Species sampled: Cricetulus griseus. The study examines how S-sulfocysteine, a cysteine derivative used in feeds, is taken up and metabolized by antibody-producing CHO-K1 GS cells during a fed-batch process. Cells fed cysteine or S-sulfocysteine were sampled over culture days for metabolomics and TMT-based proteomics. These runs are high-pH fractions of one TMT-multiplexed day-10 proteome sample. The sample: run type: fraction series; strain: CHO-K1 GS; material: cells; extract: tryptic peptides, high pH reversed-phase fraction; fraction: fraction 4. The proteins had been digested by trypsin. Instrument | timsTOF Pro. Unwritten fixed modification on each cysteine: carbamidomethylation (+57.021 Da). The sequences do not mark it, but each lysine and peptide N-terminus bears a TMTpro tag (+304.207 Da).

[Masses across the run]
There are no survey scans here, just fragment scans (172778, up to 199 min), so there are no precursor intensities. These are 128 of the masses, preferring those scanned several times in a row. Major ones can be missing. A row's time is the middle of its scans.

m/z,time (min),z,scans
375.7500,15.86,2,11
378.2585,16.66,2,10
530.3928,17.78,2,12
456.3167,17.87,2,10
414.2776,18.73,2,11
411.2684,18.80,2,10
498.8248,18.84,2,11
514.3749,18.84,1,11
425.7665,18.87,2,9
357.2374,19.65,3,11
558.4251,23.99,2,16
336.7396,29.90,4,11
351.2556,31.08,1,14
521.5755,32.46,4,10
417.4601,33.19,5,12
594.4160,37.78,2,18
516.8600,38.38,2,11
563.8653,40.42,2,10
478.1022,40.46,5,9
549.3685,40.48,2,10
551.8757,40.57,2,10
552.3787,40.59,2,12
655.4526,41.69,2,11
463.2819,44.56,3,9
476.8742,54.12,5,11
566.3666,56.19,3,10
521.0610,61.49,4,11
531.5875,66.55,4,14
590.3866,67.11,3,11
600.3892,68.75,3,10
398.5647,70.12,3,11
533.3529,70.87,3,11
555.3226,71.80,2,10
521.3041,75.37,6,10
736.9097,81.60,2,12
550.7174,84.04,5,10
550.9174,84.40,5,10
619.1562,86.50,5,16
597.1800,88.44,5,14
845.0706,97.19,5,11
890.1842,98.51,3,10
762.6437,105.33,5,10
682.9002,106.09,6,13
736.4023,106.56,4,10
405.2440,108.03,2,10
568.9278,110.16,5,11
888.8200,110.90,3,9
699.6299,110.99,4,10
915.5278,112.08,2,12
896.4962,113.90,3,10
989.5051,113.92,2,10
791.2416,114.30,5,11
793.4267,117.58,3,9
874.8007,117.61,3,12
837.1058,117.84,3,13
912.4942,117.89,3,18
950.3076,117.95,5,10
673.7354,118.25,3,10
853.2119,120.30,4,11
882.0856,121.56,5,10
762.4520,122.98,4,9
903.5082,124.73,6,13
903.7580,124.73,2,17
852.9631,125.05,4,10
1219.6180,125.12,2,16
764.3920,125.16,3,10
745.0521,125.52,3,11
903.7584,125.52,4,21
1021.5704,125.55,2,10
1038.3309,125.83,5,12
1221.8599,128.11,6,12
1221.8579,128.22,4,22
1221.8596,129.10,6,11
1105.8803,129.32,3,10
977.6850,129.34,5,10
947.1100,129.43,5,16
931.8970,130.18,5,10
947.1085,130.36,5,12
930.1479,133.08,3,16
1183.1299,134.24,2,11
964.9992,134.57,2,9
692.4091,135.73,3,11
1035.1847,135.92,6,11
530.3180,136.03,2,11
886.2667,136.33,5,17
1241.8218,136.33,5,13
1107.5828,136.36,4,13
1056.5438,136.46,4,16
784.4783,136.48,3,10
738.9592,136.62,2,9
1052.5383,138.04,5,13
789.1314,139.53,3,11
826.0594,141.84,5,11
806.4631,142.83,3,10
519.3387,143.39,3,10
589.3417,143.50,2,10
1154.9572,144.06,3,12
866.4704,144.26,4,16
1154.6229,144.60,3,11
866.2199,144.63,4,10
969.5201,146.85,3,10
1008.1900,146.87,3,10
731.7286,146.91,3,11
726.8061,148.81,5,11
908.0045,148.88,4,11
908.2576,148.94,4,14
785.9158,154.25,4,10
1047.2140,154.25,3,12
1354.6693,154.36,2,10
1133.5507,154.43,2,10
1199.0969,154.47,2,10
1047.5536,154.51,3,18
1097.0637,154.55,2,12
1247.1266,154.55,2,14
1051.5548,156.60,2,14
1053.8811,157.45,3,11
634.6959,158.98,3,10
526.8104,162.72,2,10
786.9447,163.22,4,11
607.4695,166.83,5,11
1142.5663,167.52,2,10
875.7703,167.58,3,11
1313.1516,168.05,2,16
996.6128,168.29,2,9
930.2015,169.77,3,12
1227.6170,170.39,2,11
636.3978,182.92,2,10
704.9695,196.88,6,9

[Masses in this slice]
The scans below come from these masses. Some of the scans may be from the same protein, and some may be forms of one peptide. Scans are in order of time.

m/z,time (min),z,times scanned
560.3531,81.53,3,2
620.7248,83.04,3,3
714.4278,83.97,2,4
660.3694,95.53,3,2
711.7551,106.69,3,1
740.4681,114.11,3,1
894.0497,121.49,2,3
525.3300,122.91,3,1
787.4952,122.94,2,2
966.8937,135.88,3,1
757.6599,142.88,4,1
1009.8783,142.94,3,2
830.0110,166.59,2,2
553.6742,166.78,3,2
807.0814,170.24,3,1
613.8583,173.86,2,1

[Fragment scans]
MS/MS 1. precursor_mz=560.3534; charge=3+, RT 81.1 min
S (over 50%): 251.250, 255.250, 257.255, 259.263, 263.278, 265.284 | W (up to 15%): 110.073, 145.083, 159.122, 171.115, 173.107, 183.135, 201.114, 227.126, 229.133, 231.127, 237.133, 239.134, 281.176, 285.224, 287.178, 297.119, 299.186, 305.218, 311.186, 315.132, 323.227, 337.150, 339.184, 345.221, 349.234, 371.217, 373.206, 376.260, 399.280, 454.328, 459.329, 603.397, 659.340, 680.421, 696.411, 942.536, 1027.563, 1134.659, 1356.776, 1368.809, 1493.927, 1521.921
Call: KGLLNAEVAR
Certainty: 90%
Peak labels: 345.221 -> y3 +VAR | 659.340 -> y6 +NAE | 942.536 -> y9 +GLL | 603.397 -> b6 2+ | 229.133 -> y2-NH3

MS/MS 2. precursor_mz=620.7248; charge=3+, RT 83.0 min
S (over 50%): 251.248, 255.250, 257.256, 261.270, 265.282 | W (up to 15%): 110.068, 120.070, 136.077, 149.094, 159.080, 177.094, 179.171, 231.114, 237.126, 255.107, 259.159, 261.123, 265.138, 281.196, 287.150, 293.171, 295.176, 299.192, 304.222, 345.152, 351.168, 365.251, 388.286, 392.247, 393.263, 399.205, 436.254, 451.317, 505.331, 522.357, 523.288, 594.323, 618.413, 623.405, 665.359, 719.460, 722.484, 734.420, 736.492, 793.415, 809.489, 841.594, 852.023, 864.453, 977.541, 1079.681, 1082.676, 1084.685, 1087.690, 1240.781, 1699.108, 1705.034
Call: MSAAQALKK
Certainty: 90%
Peak labels: 451.317 -> y1 +K | 436.254 -> b1 +M | 523.288 -> b2 +S | 594.323 -> b3 +A | 665.359 -> b4 +A | 793.415 -> b5 +Q | 864.453 -> b6 +A | 977.541 -> b7 +L

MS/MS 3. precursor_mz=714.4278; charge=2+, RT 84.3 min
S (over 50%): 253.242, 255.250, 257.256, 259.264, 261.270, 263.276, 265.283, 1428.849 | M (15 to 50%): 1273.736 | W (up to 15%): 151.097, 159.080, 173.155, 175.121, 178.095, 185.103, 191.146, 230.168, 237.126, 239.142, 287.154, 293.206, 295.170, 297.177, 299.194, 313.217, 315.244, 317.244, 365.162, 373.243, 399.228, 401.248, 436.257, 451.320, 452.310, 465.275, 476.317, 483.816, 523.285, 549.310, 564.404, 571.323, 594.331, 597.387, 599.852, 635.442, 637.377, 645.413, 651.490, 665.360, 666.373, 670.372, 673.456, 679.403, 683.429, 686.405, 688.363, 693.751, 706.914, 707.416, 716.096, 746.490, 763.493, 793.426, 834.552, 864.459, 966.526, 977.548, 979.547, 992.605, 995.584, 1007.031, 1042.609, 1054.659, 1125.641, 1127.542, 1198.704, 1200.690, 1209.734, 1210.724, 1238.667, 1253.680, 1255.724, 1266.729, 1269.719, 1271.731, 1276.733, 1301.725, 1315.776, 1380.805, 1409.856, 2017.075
Against scan 2, this peptide measures about 432.31 Da lighter. Shared peaks include that scan's b1, b2, b3, b4, b5, b6, b7 and y1.
Call: MSAAQALK
Certainty: 90%
Peak labels: 451.320 -> y1 +K | 564.404 -> y2 +L | 635.442 -> y3 +A | 763.493 -> y4 +Q | 834.552 -> y5 +A | 992.605 -> y7 +SA | 436.257 -> b1 +M | 523.285 -> b2 +S | 594.331 -> b3 +A | 665.360 -> b4 +A | 793.426 -> b5 +Q | 864.459 -> b6 +A | 977.548 -> b7 +L

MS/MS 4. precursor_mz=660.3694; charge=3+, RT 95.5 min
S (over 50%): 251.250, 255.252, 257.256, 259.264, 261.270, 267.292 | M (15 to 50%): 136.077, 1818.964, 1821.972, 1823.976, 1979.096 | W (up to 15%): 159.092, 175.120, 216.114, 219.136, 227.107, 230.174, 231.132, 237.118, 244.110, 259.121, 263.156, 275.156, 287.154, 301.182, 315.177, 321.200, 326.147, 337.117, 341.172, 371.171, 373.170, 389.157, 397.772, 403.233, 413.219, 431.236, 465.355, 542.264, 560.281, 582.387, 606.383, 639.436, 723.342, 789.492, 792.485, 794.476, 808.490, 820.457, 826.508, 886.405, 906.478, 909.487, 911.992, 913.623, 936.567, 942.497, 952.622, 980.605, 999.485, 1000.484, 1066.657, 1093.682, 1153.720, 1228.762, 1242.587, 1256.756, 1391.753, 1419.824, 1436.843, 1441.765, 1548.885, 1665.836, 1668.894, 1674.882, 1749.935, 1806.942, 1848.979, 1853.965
Call: KGWLYYEAGQR
Certainty: 90%
Peak labels: 175.120 -> y1 +R | 431.236 -> y4 +AGQ | 560.281 -> y5 +E | 723.342 -> y6 +Y | 886.405 -> y7 +Y | 999.485 -> y8 +L | 1242.587 -> y10 +GW | 397.772 -> b2 2+ +KG | 980.605 -> b3 +W | 1093.682 -> b4 +L | 1256.756 -> b5 +Y | 1419.824 -> b6 +Y | 1548.885 -> b7 +E | 542.264 -> y5-H2O | 952.622 -> a3 | 1228.762 -> a5 | 1979.096 -> precursor | 136.077 -> imm(Y) | 159.092 -> imm(W)

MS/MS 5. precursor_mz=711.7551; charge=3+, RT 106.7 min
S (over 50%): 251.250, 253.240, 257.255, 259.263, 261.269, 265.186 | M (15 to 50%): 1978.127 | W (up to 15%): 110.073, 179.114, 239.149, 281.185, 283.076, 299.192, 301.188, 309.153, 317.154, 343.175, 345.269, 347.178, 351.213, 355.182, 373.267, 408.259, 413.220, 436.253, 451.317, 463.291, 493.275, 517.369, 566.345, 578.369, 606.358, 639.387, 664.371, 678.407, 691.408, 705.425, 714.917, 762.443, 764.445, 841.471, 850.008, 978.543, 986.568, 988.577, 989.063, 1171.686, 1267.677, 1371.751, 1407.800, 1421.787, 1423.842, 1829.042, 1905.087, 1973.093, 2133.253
Call: MGIVGPEFKDK
Certainty: 90%
Peak labels: 451.317 -> y1 +K | 566.345 -> y2 +D | 714.917 -> y7 2+ | 764.445 -> y8 2+ +V | 436.253 -> b1 +M | 493.275 -> b2 +G | 606.358 -> b3 +I | 705.425 -> b4 +V | 762.443 -> b5 +G | 408.259 -> a1 | 2133.253 -> precursor

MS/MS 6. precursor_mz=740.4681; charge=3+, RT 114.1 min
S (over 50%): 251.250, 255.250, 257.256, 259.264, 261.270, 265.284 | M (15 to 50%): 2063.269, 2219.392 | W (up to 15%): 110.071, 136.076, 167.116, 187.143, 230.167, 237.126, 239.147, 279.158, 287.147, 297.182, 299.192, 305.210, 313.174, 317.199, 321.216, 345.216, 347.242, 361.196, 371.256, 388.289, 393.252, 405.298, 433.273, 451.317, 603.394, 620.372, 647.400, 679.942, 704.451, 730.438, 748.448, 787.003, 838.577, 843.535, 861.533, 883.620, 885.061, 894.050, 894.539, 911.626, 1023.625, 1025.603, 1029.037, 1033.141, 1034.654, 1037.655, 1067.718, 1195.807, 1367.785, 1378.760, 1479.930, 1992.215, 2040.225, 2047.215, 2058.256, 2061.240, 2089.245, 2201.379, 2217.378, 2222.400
Call: QTLTIYQALKK
Certainty: 90%
Peak labels: 451.317 -> y1 +K | 883.620 -> y2 +K | 1195.807 -> y5 +QAL | 679.942 -> y6 2+ +Y | 787.003 -> y8 2+ +TI | 843.535 -> y9 2+ +L | 433.273 -> b1 +Q | 647.400 -> b3 +TL | 748.448 -> b4 +T | 861.533 -> b5 +I | 885.061 -> b10 2+ | 730.438 -> b4-H2O | 2219.392 -> precursor | 136.076 -> imm(Y)

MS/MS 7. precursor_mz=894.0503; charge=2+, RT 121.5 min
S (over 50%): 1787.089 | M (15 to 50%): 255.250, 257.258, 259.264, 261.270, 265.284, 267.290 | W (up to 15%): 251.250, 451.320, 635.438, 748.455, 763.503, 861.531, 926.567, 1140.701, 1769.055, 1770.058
Against scan 6, the neutral mass is about 432.30 Da lighter. Recurring here: that scan's b4, b5 and y1. Shifted by that mass: that scan's y5 to 763.503 (y4 here).
Call: QTLTIYQALK
Certainty: 90%
Peak labels: 451.320 -> y1 +K | 635.438 -> y3 +AL | 763.503 -> y4 +Q | 926.567 -> y5 +Y | 1140.701 -> y7 +TI | 748.455 -> b4 | 861.531 -> b5 +I | 1787.089 -> precursor

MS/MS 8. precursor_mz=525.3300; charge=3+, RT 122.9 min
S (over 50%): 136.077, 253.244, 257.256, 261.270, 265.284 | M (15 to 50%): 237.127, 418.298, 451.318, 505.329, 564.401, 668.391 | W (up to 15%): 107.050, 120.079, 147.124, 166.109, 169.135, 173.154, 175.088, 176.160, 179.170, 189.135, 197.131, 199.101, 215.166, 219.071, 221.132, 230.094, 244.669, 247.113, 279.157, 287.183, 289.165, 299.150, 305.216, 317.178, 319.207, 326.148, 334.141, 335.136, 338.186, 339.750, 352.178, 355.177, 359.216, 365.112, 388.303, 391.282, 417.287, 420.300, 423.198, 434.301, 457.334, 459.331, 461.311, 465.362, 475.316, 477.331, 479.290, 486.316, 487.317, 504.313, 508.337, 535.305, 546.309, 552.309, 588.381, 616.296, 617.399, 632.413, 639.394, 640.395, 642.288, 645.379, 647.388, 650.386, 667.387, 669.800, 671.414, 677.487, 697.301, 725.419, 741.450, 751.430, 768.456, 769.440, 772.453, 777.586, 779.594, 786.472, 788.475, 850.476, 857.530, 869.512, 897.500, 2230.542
Call: LSYTQLLK
Certainty: 99%
Peak labels: 451.318 -> y1 +K | 564.401 -> y2 +L | 677.487 -> y3 +L | 418.298 -> b1 +L | 505.329 -> b2 +S | 668.391 -> b3 +Y | 769.440 -> b4 +T | 897.500 -> b5 +Q | 487.317 -> b2-H2O | 650.386 -> b3-H2O | 751.430 -> b4-H2O | 477.331 -> a2 | 640.395 -> a3 | 741.450 -> a4 | 136.077 -> imm(Y) | 305.216 -> whole tag

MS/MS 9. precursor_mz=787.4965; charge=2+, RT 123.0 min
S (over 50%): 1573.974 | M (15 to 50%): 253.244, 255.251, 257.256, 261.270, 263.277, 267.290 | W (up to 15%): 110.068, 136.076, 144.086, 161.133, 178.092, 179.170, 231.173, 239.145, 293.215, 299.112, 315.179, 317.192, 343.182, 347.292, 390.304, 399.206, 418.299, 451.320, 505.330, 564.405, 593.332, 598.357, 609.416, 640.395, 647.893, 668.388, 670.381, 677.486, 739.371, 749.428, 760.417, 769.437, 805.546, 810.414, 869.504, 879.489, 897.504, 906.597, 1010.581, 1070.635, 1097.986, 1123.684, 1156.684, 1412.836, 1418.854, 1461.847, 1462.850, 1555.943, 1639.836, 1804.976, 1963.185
Same neutral mass as scan 8, in a different charge state and at about the same time. The peaks in common include scan 8's b1, b2, b3, b4, b5, y1, y2 and y3.
Call: LSYTQLLK
Certainty: 90%
Peak labels: 451.320 -> y1 +K | 564.405 -> y2 +L | 677.486 -> y3 +L | 805.546 -> y4 +Q | 906.597 -> y5 +T | 1156.684 -> y7 +SY | 418.299 -> b1 +L | 505.330 -> b2 +S | 668.388 -> b3 +Y | 769.437 -> b4 +T | 897.504 -> b5 +Q | 1010.581 -> b6 +L | 1123.684 -> b7 +L | 879.489 -> b5-H2O | 390.304 -> a1 | 640.395 -> a3 | 869.504 -> a5 | 1573.974 -> precursor | 136.076 -> imm(Y)

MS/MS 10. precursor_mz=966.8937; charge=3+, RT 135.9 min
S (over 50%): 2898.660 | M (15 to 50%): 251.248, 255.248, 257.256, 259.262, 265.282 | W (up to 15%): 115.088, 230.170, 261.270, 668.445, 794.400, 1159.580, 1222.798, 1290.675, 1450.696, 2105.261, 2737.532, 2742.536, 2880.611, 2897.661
Call: CITDPQTGLCLLPLKEK
Certainty: 90%
Peak labels: 1222.798 -> y5 | 668.445 -> y6 2+ +L | 2105.261 -> y13 | 794.400 -> b4 | 1290.675 -> b9 | 1450.696 -> b10 +C | 1159.580 -> b8-H2O | 2898.660 -> precursor

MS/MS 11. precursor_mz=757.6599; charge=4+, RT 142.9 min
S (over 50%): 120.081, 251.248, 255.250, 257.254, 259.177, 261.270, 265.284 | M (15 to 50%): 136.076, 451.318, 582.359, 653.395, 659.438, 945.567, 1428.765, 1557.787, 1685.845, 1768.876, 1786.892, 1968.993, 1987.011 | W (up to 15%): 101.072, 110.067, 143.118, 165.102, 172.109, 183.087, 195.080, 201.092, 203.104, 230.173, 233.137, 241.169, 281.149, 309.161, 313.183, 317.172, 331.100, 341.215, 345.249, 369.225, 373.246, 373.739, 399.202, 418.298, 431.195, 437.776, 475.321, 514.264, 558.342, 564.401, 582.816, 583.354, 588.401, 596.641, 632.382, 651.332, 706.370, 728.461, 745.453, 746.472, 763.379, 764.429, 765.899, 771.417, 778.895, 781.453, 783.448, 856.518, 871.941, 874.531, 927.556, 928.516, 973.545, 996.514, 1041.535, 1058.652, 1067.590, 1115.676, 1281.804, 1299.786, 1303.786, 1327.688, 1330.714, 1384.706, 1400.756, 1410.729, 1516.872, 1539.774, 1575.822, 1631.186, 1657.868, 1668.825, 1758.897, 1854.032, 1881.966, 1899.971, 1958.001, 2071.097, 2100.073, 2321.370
Call: AVTGYRDPYTEQTISLFQAMK
Certainty: 99%
Peak labels: 451.318 -> y1 +K | 582.359 -> y2 +M | 653.395 -> y3 +A | 781.453 -> y4 +Q | 928.516 -> y5 +F | 475.321 -> b2 +AV | 1067.590 -> b7 | 582.816 -> b8 2+ +P | 1327.688 -> b9 +Y | 1428.765 -> b10 +T | 1557.787 -> b11 +E | 1685.845 -> b12 +Q | 1786.892 -> b13 +T | 1899.971 -> b14 +I | 1987.011 -> b15 +S | 2100.073 -> b16 +L | 764.429 -> y4-NH3 | 1410.729 -> b10-H2O | 706.370 -> b10-NH3 2+ | 1539.774 -> b11-H2O | 1668.825 -> b12-NH3 | 1768.876 -> b13-H2O | 1881.966 -> b14-H2O | 1968.993 -> b15-H2O | 1041.535 -> b16-H2O 2+ | 1758.897 -> a13 | 101.072 -> imm(Q) | 120.081 -> imm(F) | 136.076 -> imm(Y)

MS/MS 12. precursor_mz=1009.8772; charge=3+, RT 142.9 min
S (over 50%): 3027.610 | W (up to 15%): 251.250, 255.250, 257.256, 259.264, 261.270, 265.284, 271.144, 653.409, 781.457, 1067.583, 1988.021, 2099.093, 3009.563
Same neutral mass as scan 11, at another charge and at about the same time. Recurring here: scan 11's b7, y3 and y4.
Call: AVTGYRDPYTEQTISLFQAMK
Certainty: 60%
Peak labels: 653.409 -> y3 +AMK | 781.457 -> y4 +Q | 1067.583 -> b7 | 3027.610 -> precursor

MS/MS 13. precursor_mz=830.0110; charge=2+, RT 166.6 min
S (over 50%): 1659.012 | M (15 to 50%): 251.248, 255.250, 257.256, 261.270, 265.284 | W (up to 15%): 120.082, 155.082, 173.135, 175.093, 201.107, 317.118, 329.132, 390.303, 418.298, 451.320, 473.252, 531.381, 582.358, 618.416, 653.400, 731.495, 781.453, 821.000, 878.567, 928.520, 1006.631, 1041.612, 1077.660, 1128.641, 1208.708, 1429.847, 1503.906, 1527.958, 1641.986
Call: LISLFQAMK
Certainty: 90%
Peak labels: 451.320 -> y1 +K | 582.358 -> y2 +M | 653.400 -> y3 +A | 781.453 -> y4 +Q | 928.520 -> y5 +F | 1041.612 -> y6 +L | 1128.641 -> y7 +S | 418.298 -> b1 +L | 531.381 -> b2 +I | 618.416 -> b3 +S | 731.495 -> b4 +L | 878.567 -> b5 +F | 1006.631 -> b6 +Q | 1077.660 -> b7 +A | 1208.708 -> b8 +M | 390.303 -> a1 | 821.000 -> precursor-H2O 2+ | 1659.012 -> precursor | 120.082 -> imm(F)

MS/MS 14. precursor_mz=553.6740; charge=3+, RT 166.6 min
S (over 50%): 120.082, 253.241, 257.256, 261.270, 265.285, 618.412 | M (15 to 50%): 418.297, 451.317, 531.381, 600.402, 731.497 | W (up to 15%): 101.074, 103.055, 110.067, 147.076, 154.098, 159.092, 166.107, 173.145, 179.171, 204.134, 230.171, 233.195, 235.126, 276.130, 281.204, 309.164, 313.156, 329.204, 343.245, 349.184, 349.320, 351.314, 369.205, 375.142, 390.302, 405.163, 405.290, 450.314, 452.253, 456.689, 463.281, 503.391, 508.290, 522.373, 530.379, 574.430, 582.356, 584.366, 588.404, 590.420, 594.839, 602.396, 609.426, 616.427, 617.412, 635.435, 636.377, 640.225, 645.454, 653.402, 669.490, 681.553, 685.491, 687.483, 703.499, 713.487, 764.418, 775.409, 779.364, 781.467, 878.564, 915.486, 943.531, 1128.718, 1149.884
Same neutral mass as scan 13, in a different charge state and at about the same time. Recurring here: scan 13's b1, b2, b3, b4, b5, y1, y2 and y3.
Call: LISLFQAMK
Certainty: 99%
Peak labels: 451.317 -> y1 +K | 582.356 -> y2 +M | 653.402 -> y3 +A | 418.297 -> b1 +L | 531.381 -> b2 +I | 618.412 -> b3 +S | 731.497 -> b4 +L | 878.564 -> b5 +F | 600.402 -> b3-H2O | 713.487 -> b4-H2O | 390.302 -> a1 | 503.391 -> a2 | 590.420 -> a3 | 703.499 -> a4 | 120.082 -> imm(F)

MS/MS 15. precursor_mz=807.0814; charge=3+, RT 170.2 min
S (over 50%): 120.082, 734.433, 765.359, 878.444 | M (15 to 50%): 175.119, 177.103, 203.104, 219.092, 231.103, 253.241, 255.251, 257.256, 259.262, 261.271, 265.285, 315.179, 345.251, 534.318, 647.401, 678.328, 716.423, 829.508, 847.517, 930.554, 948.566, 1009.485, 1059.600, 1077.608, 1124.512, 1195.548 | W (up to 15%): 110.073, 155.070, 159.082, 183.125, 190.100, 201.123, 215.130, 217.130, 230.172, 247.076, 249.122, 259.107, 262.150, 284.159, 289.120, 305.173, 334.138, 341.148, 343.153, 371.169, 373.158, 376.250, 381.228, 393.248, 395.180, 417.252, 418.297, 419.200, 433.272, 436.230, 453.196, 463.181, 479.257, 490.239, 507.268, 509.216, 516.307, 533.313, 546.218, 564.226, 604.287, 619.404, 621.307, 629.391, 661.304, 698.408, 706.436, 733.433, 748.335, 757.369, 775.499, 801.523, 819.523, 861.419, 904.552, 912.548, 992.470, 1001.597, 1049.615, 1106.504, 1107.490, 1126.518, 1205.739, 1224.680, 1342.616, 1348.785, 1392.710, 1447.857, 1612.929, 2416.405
Call: AGTLSITEFADMLSGNAGGFR
Certainty: 99%
Peak labels: 175.119 -> y1 +R | 436.230 -> y4 +GGF | 507.268 -> y5 +A | 621.307 -> y6 +N | 678.328 -> y7 +G | 765.359 -> y8 +S | 878.444 -> y9 +L | 1009.485 -> y10 +M | 1124.512 -> y11 +D | 1195.548 -> y12 +A | 1342.616 -> y13 +F | 376.250 -> b1 +A | 433.272 -> b2 +G | 534.318 -> b3 +T | 647.401 -> b4 +L | 734.433 -> b5 +S | 847.517 -> b6 +I | 948.566 -> b7 +T | 1077.608 -> b8 +E | 1224.680 -> b9 +F | 419.200 -> y4-NH3 | 490.239 -> y5-NH3 | 604.287 -> y6-NH3 | 661.304 -> y7-NH3 | 748.335 -> y8-NH3 | 861.419 -> y9-NH3 | 1106.504 -> y11-H2O | 1107.490 -> y11-NH3 | 516.307 -> b3-H2O | 629.391 -> b4-H2O | 716.423 -> b5-H2O | 829.508 -> b6-H2O | 930.554 -> b7-H2O | 1059.600 -> b8-H2O | 619.404 -> a4 | 706.436 -> a5 | 819.523 -> a6 | 1049.615 -> a8 | 201.123 -> internal LS | 247.076 -> internal DM | 334.138 -> internal FAD | 463.181 -> internal EFAD | 120.082 -> imm(F)

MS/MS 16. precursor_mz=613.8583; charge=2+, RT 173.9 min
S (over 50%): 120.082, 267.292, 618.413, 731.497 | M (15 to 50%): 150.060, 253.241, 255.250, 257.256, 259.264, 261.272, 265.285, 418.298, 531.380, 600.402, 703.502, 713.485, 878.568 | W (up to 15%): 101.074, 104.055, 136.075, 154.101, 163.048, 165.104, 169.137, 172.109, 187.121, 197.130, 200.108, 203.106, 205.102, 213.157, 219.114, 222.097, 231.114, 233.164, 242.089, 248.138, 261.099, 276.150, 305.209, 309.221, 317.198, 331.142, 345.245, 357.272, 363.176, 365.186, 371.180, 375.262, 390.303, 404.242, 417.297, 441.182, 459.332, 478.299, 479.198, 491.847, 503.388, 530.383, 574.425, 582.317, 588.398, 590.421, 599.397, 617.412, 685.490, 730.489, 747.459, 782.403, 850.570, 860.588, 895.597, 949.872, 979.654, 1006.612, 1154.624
Relative to scan 14, this peptide measures about 432.30 Da lighter. The peaks in common include scan 14's b1, b2, b3, b4 and b5. Shifted by that mass: scan 14's y2 to 150.060 (y1 here).
Call: LISLFQAM
Certainty: 99%
Peak labels: 150.060 -> y1 +M | 418.298 -> b1 +L | 531.380 -> b2 +I | 618.413 -> b3 +S | 731.497 -> b4 +L | 878.568 -> b5 +F | 1006.612 -> b6 +Q | 331.142 -> y3-H2O | 479.198 -> y4-NH3 | 600.402 -> b3-H2O | 713.485 -> b4-H2O | 390.303 -> a1 | 503.388 -> a2 | 590.421 -> a3 | 703.502 -> a4 | 850.570 -> a5 | 104.055 -> imm(M) | 120.082 -> imm(F)

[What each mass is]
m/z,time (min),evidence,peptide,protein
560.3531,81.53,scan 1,KGLLNAEVAR,Plectin (A0A8C2MMF7)
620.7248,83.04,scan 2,MSAAQALKK,Plectin (A0A8C2MMF7)
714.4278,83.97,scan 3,MSAAQALK,Plectin (A0A8C2MMF7)
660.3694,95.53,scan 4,KGWLYYEAGQR,Plectin (A0A8C2MMF7)
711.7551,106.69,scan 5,MGIVGPEFKDK,Plectin (A0A8C2MMF7)
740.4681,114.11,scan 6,QTLTIYQALKK,Plectin (A0A8C2MMF7)
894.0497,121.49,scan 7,QTLTIYQALK,Plectin (A0A8C2MMF7)
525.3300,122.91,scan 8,LSYTQLLK,Plectin (A0A8C2MMF7)
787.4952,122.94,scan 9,LSYTQLLK,Plectin (A0A8C2MMF7)
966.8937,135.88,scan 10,CITDPQTGLCLLPLKEK,Plectin (A0A8C2MMF7)
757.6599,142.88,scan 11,AVTGYRDPYTEQTISLFQAMK,Plectin (A0A8C2MMF7)
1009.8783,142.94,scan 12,AVTGYRDPYTEQTISLFQAMK (uncertain),"Plectin (A0A8C2MMF7), if the peptide is right"
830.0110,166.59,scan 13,LISLFQAMK,Plectin (A0A8C2MMF7)
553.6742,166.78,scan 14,LISLFQAMK,Plectin (A0A8C2MMF7)
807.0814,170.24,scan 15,AGTLSITEFADMLSGNAGGFR,Plectin (A0A8C2MMF7)
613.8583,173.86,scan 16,LISLFQAM,Plectin (A0A8C2MMF7)

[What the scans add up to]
- Scans 1, 2, 3, 4, 5, 6, 7, 8, 9, 10, 11, 13, 14, 15 and 16: 13 peptides of Plectin (LOC113834516, A0A8C2MMF7). These scans cover residues 3847-3866, 3912-3932, 4000-4007, 4138-4148, 4167-4175, 4253-4269, 4369-4389 and 4513-4531 of its 4692 residues. Scan 12 may belong here too.